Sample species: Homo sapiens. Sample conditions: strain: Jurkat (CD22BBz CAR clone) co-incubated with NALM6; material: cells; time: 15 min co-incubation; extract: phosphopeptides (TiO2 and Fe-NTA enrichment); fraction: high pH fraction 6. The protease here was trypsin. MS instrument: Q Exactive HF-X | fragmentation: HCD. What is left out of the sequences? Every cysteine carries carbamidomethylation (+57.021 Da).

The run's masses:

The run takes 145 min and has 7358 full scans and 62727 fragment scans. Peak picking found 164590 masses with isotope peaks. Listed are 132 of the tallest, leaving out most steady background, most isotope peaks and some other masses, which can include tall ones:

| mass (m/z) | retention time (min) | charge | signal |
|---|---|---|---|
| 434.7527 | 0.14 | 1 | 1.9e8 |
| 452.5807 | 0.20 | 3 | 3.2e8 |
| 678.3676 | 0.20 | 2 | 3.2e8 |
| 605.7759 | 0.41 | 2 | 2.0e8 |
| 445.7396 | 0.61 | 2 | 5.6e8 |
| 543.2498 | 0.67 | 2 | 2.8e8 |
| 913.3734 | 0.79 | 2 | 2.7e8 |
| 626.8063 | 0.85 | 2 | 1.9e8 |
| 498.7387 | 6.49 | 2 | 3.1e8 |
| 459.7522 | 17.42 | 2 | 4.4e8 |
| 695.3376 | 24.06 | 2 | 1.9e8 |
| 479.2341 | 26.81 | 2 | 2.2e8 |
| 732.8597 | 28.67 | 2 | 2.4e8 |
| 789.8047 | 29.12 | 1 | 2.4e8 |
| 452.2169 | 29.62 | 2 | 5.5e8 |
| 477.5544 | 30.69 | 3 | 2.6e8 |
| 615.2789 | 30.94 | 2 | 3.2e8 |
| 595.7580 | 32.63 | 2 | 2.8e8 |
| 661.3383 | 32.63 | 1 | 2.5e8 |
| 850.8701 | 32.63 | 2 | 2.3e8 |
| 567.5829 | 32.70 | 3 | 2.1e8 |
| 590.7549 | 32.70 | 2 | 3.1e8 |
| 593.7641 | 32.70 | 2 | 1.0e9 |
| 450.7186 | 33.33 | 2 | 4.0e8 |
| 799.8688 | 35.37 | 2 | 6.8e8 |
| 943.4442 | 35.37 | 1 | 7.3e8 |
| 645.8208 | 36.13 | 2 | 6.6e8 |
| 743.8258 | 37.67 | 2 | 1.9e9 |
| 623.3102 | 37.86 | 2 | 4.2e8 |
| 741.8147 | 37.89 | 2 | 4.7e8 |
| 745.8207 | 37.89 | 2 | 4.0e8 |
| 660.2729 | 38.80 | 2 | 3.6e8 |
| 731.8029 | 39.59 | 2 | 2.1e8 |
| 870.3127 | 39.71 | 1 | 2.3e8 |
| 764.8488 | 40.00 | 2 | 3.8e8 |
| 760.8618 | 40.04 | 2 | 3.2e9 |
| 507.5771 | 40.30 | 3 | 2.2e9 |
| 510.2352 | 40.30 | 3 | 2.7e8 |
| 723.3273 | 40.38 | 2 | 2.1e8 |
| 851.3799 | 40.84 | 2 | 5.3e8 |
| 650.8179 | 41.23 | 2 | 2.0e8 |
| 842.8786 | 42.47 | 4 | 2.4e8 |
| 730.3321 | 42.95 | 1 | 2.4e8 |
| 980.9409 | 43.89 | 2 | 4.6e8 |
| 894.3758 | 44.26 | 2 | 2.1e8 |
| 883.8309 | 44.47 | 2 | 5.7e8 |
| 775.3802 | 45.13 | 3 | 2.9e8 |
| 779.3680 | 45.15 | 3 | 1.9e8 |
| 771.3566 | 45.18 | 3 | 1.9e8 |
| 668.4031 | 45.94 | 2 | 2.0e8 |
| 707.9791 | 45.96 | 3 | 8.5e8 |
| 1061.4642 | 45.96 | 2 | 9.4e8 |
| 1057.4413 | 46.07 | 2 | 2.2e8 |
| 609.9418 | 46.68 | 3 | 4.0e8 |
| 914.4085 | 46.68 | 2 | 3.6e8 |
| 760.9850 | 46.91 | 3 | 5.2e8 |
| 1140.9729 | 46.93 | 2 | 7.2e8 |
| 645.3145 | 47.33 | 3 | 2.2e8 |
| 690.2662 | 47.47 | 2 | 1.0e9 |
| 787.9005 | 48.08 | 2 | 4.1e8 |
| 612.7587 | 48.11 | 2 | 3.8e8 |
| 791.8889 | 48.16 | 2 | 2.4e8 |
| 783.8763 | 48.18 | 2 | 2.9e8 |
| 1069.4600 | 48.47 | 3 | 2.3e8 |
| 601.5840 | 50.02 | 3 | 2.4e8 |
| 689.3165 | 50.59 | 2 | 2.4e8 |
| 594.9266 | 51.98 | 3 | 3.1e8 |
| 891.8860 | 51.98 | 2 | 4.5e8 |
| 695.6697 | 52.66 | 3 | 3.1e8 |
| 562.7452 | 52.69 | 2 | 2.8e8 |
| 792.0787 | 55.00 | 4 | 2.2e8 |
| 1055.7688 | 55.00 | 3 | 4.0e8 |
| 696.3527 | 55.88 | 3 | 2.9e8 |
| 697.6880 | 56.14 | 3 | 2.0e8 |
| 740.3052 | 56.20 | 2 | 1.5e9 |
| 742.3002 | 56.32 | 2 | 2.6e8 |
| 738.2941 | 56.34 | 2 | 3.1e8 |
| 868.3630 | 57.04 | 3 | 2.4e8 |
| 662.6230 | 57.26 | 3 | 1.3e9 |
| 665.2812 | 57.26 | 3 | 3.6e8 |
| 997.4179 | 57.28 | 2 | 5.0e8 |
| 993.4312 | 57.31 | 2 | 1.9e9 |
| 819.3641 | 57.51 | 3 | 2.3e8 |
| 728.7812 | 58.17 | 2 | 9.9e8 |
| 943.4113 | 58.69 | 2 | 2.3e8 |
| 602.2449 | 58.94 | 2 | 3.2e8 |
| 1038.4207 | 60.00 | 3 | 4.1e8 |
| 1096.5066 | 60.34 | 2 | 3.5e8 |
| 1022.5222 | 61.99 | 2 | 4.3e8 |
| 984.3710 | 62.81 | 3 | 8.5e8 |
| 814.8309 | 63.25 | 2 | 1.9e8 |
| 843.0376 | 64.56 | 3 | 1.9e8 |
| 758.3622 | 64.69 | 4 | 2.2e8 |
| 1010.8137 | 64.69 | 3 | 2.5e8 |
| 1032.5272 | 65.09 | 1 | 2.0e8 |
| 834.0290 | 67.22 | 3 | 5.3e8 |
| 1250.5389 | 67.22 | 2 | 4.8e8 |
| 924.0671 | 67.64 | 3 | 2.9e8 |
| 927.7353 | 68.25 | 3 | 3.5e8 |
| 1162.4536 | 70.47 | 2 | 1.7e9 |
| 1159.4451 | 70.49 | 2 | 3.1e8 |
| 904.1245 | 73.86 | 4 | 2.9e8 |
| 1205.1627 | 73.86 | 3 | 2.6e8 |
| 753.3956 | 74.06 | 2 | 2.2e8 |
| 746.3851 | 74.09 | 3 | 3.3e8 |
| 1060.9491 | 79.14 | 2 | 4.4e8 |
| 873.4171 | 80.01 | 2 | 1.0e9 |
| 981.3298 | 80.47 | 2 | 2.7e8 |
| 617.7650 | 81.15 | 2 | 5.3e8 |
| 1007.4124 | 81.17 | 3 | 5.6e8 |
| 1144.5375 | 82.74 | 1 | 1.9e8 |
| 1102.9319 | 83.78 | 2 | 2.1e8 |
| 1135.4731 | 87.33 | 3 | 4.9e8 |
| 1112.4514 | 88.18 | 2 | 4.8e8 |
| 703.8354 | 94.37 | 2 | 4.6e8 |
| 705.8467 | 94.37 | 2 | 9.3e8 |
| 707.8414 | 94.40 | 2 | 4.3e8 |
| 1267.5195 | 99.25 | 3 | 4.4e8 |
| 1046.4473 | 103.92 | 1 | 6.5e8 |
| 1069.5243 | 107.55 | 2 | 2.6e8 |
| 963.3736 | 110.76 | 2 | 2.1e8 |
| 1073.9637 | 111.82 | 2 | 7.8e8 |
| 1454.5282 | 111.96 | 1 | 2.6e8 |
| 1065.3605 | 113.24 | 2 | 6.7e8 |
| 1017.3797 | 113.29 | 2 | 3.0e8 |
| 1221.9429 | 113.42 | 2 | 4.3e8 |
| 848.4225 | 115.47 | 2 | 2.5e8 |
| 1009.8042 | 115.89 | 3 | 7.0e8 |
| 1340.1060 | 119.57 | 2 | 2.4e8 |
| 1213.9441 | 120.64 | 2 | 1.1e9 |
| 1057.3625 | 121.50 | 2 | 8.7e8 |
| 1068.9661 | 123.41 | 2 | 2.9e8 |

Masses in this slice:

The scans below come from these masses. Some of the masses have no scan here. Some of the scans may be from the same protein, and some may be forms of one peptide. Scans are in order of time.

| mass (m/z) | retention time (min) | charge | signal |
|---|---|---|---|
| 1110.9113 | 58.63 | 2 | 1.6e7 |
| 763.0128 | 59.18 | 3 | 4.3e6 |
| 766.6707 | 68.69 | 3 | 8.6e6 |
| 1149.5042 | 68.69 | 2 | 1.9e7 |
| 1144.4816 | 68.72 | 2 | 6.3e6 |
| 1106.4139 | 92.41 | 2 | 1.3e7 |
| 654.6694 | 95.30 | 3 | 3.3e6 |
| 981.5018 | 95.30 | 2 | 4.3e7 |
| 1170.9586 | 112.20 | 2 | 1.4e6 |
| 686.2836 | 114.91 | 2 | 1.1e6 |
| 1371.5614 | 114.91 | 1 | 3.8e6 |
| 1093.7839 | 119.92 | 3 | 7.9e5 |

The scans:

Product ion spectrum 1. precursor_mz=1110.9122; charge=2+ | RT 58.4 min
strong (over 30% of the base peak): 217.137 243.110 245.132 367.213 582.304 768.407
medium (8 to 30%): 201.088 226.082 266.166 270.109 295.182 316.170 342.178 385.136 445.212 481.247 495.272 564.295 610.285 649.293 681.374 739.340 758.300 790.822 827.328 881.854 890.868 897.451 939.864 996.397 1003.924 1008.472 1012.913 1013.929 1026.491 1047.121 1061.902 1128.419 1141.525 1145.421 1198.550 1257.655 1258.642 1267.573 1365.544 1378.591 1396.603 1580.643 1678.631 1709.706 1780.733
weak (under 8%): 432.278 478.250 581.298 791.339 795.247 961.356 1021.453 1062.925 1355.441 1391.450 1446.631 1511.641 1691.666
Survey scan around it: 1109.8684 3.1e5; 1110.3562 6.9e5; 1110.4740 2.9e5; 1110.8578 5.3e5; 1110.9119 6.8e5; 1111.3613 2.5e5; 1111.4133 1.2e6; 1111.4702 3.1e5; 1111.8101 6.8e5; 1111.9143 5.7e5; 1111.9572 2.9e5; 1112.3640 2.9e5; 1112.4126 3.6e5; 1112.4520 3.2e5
Leading candidate: MLAES[Phospho]DES[Phospho]GDEESVSQTDK[Label:2H(4)] - 0.99
From: Oxysterol-binding protein 1 (OSBP, P22059)
What each peak is: 582.304: y5+; 217.137: a2+; 245.132: b2+; 768.407: y7+; 367.213: y3+; 316.170: b3+; 1026.491: y9+; 1198.550: y11+; 897.451: y8+; 1267.573: y12-H3PO4+; 681.374: y6+; 1396.603: y13-H3PO4+; 266.166: y2+; 495.272: y4+; 1365.544: y12+; 1008.472: y9-H2O+; 758.300: b7-H3PO4+; 1678.631: y15-H3PO4+; 201.088: int(AE); 939.864: y17-H3PO4++; 1141.525: y10+; 445.212: b4+; 996.397: y18-H3PO4++; 564.295: y5-H2O+; 1511.641: y14-H3PO4+; 478.250: y4-NH3+; 1355.441: b12-H3PO4+

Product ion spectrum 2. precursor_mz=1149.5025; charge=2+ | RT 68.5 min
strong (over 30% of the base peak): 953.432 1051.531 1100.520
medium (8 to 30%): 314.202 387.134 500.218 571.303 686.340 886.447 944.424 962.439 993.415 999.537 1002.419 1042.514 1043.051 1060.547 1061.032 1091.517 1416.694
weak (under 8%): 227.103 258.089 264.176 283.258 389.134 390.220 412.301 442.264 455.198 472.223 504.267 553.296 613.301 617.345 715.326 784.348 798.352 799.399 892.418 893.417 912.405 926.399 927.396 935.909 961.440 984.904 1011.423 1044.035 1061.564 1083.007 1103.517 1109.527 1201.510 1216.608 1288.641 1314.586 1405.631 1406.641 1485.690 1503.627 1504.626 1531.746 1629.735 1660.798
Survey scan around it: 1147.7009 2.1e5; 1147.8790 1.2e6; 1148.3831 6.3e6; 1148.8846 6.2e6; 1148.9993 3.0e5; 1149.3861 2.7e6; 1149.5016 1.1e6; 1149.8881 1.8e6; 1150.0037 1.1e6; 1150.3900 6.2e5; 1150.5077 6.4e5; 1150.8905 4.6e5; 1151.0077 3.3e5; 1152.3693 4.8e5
Leading candidate: R[Label:13C(6)]TGS[Phospho]NIS[Phospho]GASSDISLDEQYK[Label:2H(4)] - 0.95; else R[Label:13C(6)]T[Phospho]GSNIS[Phospho]GASSDISLDEQYK[Label:2H(4)] - 0.05
Too few site-determining ions to place the modification firmly.
From: Oxysterol-binding protein 1 (OSBP, P22059)
What each peak is for the leading candidate: 1100.520: p-H3PO4++; 571.303: y4+; 500.218: b10-H3PO4++; 886.447: y7+; 314.202: y2+; 686.340: y5+; 999.537: y8+; 1416.694: y13+; 390.220: b4-H3PO4+; 1201.510: b12-H3PO4+; 784.348: b7-H3PO4+; 715.326: b6+; 1314.586: b13-H3PO4+; 1485.690: y14-H3PO4+; 1288.641: y11+; 1629.735: b16-H3PO4+; 264.176: b2+; 912.405: b9-H3PO4+; 442.264: y3+; 504.267: b5-H3PO4+; 799.399: y6+; 617.345: b6-H3PO4+; 553.296: y4-H2O+

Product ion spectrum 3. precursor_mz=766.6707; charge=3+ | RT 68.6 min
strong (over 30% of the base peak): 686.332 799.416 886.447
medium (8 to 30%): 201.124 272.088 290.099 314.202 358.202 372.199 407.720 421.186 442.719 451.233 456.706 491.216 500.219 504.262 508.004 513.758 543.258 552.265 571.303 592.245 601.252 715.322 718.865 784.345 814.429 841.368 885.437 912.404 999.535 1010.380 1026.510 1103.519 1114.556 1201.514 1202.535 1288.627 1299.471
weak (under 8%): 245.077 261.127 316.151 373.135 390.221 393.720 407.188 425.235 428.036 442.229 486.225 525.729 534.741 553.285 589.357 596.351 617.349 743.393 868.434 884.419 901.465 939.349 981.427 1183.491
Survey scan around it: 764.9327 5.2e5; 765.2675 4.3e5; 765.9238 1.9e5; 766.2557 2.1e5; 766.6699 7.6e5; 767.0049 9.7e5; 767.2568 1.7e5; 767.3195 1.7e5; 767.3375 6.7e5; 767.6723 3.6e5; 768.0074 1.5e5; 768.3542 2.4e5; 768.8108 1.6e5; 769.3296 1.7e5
Same neutral mass as scan 2, at another charge and at about the same time. Recurring here: scan 2's b6+, y2+, y4+, y5+, y6+, y7+, y8+ and y11+.
Leading candidate: R[Label:13C(6)]TGS[Phospho]NIS[Phospho]GASSDISLDEQYK[Label:2H(4)] - 0.75; else R[Label:13C(6)]T[Phospho]GSNIS[Phospho]GASSDISLDEQYK[Label:2H(4)] - 0.20
Too few site-determining ions to place the modification firmly.
From: Oxysterol-binding protein 1 (OSBP, P22059)
What each peak is for the leading candidate: 886.447: y7+; 686.332: y5+; 799.416: y6+; 999.535: y8+; 912.404: b9-H3PO4+; 601.252: b12-H3PO4++; 421.186: b8-H3PO4++; 1114.556: y9+; 571.303: y4+; 841.368: b8-H3PO4+; 456.706: b9-H3PO4++; 201.124: int(IS); 314.202: y2+; 1288.627: y11+; 500.219: b10-H3PO4++; 1010.380: b9+; 715.322: b6+; 272.088: int(SSD-H2O); 290.099: int(SSD); 784.345: b7-H3PO4+; 1299.471: b12+; 504.262: b5-H3PO4+; 316.151: int(SDI); 373.135: int(DEQ); 617.349: b6-H3PO4+; 425.235: y3-NH3+; 553.285: y4-H2O+; 245.077: int(DE); 939.349: b8+; 868.434: y7-H2O+; 390.221: b4-H3PO4+

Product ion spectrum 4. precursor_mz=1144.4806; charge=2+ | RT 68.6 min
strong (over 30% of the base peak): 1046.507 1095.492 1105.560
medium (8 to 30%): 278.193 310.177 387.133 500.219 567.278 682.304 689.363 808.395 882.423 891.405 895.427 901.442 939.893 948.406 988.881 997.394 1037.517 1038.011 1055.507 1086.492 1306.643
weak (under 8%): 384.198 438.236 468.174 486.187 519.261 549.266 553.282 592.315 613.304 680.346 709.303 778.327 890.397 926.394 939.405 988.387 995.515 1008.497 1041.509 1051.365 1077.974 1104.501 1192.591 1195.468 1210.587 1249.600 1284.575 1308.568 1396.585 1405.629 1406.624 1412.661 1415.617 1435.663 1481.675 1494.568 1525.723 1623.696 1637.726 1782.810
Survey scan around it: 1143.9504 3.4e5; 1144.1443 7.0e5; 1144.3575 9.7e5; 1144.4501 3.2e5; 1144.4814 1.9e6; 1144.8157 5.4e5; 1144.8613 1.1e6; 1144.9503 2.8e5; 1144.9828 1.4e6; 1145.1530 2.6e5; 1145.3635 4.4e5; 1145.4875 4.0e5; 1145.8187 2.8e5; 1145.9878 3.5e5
Leading candidate: RTGS[Phospho]NIS[Phospho]GASSDISLDEQYK - 0.75; else RT[Phospho]GSNIS[Phospho]GASSDISLDEQYK - 0.15
Too few site-determining ions to place the modification firmly.
From: Oxysterol-binding protein 1 (OSBP, P22059)
What each peak is for the leading candidate: 1095.492: p-H3PO4++; 882.423: y7+; 567.278: y4+; 682.304: y5+; 310.177: y2+; 995.515: y8+; 1412.661: y13+; 1308.568: b13-H3PO4+; 709.303: b6+; 1623.696: b16-H3PO4+; 384.198: b4-H3PO4+; 778.327: b7-H3PO4+; 1481.675: y14-H3PO4+; 438.236: y3+; 1195.468: b12-H3PO4+; 549.266: y4-H2O+

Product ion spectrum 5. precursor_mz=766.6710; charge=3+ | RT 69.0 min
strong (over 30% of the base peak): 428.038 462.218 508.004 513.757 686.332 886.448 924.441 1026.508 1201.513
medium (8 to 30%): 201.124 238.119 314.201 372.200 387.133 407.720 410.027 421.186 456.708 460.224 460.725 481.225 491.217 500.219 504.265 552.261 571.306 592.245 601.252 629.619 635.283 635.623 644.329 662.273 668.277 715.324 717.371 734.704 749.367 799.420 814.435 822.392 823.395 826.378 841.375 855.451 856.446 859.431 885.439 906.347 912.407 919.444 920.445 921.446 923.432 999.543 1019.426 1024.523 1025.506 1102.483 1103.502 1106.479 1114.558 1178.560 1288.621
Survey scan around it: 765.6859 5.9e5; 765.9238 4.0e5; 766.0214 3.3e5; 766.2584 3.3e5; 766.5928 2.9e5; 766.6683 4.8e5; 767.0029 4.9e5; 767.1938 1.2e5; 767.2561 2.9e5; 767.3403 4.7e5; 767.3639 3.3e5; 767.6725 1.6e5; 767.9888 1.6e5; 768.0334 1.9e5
Same neutral mass as scan 2, at another charge and at about the same time. Shared peaks include scan 2's b6+, y2+, y4+, y5+, y7+, y8+ and y11+.
Leading candidate: R[Label:13C(6)]TGS[Phospho]NIS[Phospho]GASSDISLDEQYK[Label:2H(4)] - 0.80; else R[Label:13C(6)]T[Phospho]GSNIS[Phospho]GASSDISLDEQYK[Label:2H(4)] - 0.20
Too few site-determining ions to place the modification firmly.
From: Oxysterol-binding protein 1 (OSBP, P22059)
What each peak is for the leading candidate: 886.448: y7+; 686.332: y5+; 1201.513: b12-H3PO4+; 799.420: y6+; 912.407: b9-H3PO4+; 999.543: y8+; 1114.558: y9+; 601.252: b12-H3PO4++; 841.375: b8-H3PO4+; 456.708: b9-H3PO4++; 500.219: b10-H3PO4++; 571.306: y4+; 421.186: b8-H3PO4++; 715.324: b6+; 1288.621: y11+; 314.201: y2+; 504.265: b5-H3PO4+

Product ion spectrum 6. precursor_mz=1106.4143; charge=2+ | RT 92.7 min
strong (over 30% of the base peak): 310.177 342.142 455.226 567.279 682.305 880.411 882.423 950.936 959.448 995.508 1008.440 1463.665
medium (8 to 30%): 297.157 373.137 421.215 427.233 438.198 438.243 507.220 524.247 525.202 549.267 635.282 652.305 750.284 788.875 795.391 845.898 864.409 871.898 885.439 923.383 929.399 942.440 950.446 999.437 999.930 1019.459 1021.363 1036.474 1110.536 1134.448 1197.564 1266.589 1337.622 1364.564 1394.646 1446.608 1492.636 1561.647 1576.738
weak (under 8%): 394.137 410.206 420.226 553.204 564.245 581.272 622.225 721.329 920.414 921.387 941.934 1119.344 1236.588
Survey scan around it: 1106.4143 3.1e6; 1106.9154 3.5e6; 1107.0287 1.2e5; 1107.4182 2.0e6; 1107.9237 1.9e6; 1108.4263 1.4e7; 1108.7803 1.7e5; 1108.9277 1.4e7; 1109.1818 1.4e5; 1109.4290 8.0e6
Leading candidate: TGS[Phospho]NIS[Phospho]GAS[Phospho]SDISLDEQYK - 0.70; else T[Phospho]GSNIS[Phospho]GAS[Phospho]SDISLDEQYK - 0.25
Too few site-determining ions to place the modification firmly.
From: Oxysterol-binding protein 1 (OSBP, P22059)
What each peak is for the leading candidate: 882.423: y7+; 682.305: y5+; 567.279: y4+; 455.226: b5-H3PO4+; 310.177: y2+; 342.142: b4-H3PO4+; 995.508: y8+; 1394.646: y13-H3PO4+; 795.391: y6+; 1266.589: y11-H3PO4+; 1561.647: y14-H3PO4+; 1337.622: y12-H3PO4+; 1197.564: y10+; 1110.536: y9+; 1364.564: y11+; 549.267: y4-H2O+; 1492.636: y13+; 750.284: b8-H3PO4+; 864.409: y7-H2O+; 373.137: int(DEQ); 420.226: y3-H2O+; 622.225: b6-H3PO4+; 1119.344: b11-H3PO4+; 553.204: b5+

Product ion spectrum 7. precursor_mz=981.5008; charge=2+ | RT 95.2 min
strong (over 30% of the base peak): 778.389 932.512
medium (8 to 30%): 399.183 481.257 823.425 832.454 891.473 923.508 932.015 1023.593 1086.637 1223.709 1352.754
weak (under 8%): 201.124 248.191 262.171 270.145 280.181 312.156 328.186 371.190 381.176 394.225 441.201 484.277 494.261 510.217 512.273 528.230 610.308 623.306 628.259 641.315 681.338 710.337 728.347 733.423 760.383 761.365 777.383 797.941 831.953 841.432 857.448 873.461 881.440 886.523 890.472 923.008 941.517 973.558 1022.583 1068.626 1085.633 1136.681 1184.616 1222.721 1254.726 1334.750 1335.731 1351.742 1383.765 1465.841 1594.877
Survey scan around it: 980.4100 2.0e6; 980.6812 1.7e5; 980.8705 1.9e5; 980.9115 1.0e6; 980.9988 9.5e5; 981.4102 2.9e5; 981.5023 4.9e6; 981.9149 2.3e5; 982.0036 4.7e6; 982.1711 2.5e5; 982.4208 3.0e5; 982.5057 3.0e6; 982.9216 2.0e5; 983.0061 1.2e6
Leading candidate: SLS[Phospho]ELESLK[Label:2H(4)]LPAESNEK[Label:2H(4)] - 0.99
From: Oxysterol-binding protein 1 (OSBP, P22059)
What each peak is: 932.512: p-H3PO4++; 778.389: y7+; 891.473: y8+; 832.454: y15-H3PO4++; 1086.637: b10-H3PO4+; 1023.593: y9+; 1223.709: y11+; 1352.754: y12+; 399.183: b4-H3PO4+; 481.257: y4+; 641.315: b6-H3PO4+; 512.273: b5-H3PO4+; 841.432: b8-H3PO4+; 797.941: y14++; 270.145: b3-H3PO4+; 1136.681: y10+; 728.347: b7-H3PO4+; 1465.841: y13+; 733.423: y13++; 1184.616: b10+; 873.461: y8-H2O+; 973.558: b9-H3PO4+; 201.124: b2+; 760.383: y7-H2O+; 394.225: y3+; 1594.877: y14+; 1383.765: b13-H3PO4+; 761.365: y7-NH3+; 628.259: int(PAESNE); 857.448: b16-H3PO4++; 681.338: y6+; 280.181: y2+; 1334.750: y12-H2O+; 881.440: y15++; 262.171: y2-H2O+; 1254.726: b12-H3PO4+; 1335.731: y12-NH3+

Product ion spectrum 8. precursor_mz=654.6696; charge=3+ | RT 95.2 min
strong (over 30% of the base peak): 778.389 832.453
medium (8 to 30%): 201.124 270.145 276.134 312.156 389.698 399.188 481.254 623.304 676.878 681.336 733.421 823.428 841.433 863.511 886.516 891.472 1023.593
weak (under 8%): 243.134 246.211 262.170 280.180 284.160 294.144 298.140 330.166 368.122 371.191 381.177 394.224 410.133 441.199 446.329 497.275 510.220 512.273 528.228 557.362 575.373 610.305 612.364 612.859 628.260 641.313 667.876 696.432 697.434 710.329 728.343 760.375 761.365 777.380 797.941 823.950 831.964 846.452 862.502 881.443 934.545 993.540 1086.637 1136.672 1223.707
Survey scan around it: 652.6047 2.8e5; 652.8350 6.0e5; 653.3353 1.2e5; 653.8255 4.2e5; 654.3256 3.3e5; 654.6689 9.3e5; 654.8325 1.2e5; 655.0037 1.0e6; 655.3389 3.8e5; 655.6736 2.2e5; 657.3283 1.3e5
The same neutral mass as scan 7, in a different charge state and at about the same time. The peaks in common include scan 7's y7+, y8+, y9+, y10+, y11+, y13++, y14++ and y15++.
Leading candidate: SLS[Phospho]ELESLK[Label:2H(4)]LPAESNEK[Label:2H(4)] - 0.99
From: Oxysterol-binding protein 1 (OSBP, P22059)
What each peak is: 778.389: y7+; 832.453: y15-H3PO4++; 891.472: y8+; 389.698: y7++; 201.124: b2+; 481.254: y4+; 681.336: y6+; 312.156: int(LES-H2O); 733.421: y13++; 676.878: y12++; 399.188: b4-H3PO4+; 1023.593: y9+; 841.433: b8-H3PO4+; 270.145: b3-H3PO4+; 641.313: b6-H3PO4+; 1223.707: y11+; 512.273: b5-H3PO4+; 881.443: y15++; 760.375: y7-H2O+; 761.365: y7-NH3+; 728.343: b7-H3PO4+; 628.260: int(PAESNE); 1086.637: b10-H3PO4+; 246.211: int(LK[Label:2H(4)]); 298.140: int(PAE); 667.876: y12-H2O++; 797.941: y14++; 243.134: int(EL); 330.166: int(LES); 262.170: y2-H2O+; 1136.672: y10+; 394.224: y3+; 446.329: int(SLK[Label:2H(4)]L); 410.133: int(LS[Phospho]E); 368.122: b3+; 280.180: y2+

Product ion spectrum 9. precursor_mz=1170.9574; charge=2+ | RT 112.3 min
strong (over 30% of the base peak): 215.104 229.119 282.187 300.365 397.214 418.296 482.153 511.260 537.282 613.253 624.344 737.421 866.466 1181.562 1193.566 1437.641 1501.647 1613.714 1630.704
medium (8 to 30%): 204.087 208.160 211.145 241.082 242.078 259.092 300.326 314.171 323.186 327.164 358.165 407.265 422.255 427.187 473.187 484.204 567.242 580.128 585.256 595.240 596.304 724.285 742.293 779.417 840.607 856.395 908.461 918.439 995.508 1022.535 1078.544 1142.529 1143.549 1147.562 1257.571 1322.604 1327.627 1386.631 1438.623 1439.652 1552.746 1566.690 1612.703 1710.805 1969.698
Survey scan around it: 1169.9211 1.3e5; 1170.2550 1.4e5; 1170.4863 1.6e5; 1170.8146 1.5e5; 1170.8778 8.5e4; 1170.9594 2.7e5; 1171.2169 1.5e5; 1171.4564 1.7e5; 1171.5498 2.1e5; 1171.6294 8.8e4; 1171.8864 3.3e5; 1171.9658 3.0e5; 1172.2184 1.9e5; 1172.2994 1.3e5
Leading candidate: EEGS[Phospho]DIEDEDM[Oxidation]EELLNDTR[Label:13C(6)] - 0.99
From: ATP-dependent RNA helicase DDX55 (DDX55, Q8NHQ9)
What each peak is: 282.187: y2+; 511.260: y4+; 1501.647: y12+; 624.344: y5+; 737.421: y6+; 1630.704: y13+; 866.466: y7+; 1437.641: y12-CH4SO+; 397.214: y3+; 613.253: b6-H3PO4+; 1613.714: y13-H2O+ M+1; 1257.571: y10+; 995.508: y8+; 1566.690: y13-CH4SO+; 241.082: b2-H2O+; 1386.631: y11+; 1142.529: y9+; 473.187: int(DIED); 259.092: b2+; 1612.703: y13-H2O+; 1078.544: y9-CH4SO+; 580.128: b5-H2O+; 742.293: b7-H3PO4+

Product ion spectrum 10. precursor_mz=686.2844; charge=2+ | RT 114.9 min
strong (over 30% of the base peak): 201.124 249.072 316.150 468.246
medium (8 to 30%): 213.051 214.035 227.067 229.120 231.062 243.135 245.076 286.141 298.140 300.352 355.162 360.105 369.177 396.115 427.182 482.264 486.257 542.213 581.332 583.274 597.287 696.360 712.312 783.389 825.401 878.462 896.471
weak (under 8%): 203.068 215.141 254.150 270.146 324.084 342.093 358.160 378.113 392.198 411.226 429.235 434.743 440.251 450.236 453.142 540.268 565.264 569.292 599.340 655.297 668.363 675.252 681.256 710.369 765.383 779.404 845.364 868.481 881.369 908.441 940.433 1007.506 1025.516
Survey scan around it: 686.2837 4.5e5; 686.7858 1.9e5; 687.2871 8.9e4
Leading candidate: TVDLGIS[Phospho]DLEDD - 0.99
From: ATP-dependent RNA helicase DDX55 (DDX55, Q8NHQ9)
What each peak is: 249.072: y2+; 316.150: b3+; 468.246: b5-H2O+; 201.124: b2+; 231.062: y2-H2O+; 298.140: b3-H2O+; 783.389: b8-H3PO4+; 227.067: int(ED-H2O); 896.471: b9-H3PO4+; 486.257: b5+; 286.141: int(DLG); 245.076: int(ED); 581.332: b6-H2O+; 396.115: int(IS[Phospho]D); 243.135: int(LE); 360.105: y3-H2O+; 229.120: int(DL); 675.252: y6-H3PO4+; 429.235: b4+; 378.113: y3+; 411.226: b4-H2O+; 1025.516: b10-H3PO4+; 599.340: b6+; 668.363: b7-H3PO4+; 453.142: int(GIS[Phospho]D); 358.160: int(DLE); 881.369: b8+; 215.141: int(LE-CO)

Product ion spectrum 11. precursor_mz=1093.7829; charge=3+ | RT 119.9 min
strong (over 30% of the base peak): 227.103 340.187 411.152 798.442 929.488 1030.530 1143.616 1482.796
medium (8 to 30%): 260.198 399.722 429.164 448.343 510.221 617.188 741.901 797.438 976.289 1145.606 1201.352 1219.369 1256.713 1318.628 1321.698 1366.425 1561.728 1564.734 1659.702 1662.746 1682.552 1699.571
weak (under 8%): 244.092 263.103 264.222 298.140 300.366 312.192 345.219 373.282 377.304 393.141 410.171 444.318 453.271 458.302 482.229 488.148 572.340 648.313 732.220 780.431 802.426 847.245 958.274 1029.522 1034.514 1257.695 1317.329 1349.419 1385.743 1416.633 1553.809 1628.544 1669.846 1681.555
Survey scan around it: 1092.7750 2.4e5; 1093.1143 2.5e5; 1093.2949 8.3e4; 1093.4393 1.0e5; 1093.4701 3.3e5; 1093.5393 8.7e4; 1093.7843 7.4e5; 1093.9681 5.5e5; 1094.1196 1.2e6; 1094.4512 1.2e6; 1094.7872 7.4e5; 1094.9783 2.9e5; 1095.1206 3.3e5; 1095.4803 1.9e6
Leading candidate: GDMS[Phospho]DEDDENEFFDAPEIITMPENLGHK[Label:2H(4)] - 0.99
From: Oxysterol-binding protein 1 (OSBP, P22059)
What each peak is: 798.442: y7+; 1030.530: y9+; 227.103: int(PE); 1143.616: y10+; 340.187: int(PEI); 1482.796: y13+; 929.488: y8+; 1219.369: b11-H3PO4+; 741.901: y13++; 1699.571: b15-H3PO4+; 399.722: y7++; 617.188: b6-H3PO4+; 976.289: b9-H3PO4+; 453.271: int(PEII); 732.220: b7-H3PO4+; 345.219: y3+; 298.140: int(APE); 488.148: b5-H3PO4+; 648.313: int(PENLGH); 410.171: int(FFD); 847.245: b8-H3PO4+; 780.431: y7-H2O+; 244.092: int(EN); 1385.743: y12+; 458.302: y4+; 263.103: int(FD); 1628.544: b14-H3PO4+; 572.340: y5+

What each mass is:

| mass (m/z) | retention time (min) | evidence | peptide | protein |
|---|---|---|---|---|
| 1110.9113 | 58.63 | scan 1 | MLAES[Phospho]DES[Phospho]GDEESVSQTDK[Label:2H(4)] | OSBP |
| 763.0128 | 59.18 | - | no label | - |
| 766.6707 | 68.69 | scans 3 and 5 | R[Label:13C(6)]TGS[Phospho]NIS[Phospho]GASSDISLDEQYK[Label:2H(4)] (site uncertain) | OSBP |
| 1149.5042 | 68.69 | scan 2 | R[Label:13C(6)]TGS[Phospho]NIS[Phospho]GASSDISLDEQYK[Label:2H(4)] (site uncertain) | OSBP |
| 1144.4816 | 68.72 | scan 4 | RTGS[Phospho]NIS[Phospho]GASSDISLDEQYK (site uncertain) | OSBP |
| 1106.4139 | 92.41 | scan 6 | TGS[Phospho]NIS[Phospho]GAS[Phospho]SDISLDEQYK (site uncertain) | OSBP |
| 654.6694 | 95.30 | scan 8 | SLS[Phospho]ELESLK[Label:2H(4)]LPAESNEK[Label:2H(4)] | OSBP |
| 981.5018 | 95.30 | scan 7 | SLS[Phospho]ELESLK[Label:2H(4)]LPAESNEK[Label:2H(4)] | OSBP |
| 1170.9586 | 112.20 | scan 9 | EEGS[Phospho]DIEDEDM[Oxidation]EELLNDTR[Label:13C(6)] | DDX55 |
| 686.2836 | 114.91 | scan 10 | TVDLGIS[Phospho]DLEDD | DDX55 |
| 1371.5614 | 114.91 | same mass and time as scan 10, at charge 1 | TVDLGIS[Phospho]DLEDD | DDX55 |
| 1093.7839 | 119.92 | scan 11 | GDMS[Phospho]DEDDENEFFDAPEIITMPENLGHK[Label:2H(4)] | OSBP |

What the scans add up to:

- Scans 1, 2, 3, 4, 5, 6, 7, 8 and 11: 5 peptides of Oxysterol-binding protein 1 (OSBP, P22059). These scans cover residues 186-204, 238-254 and 348-395 of its 807 residues.
- Scans 9 and 10: 2 peptides of ATP-dependent RNA helicase DDX55 (DDX55, Q8NHQ9). These scans cover residues 541-559 and 588-599 of its 600 residues.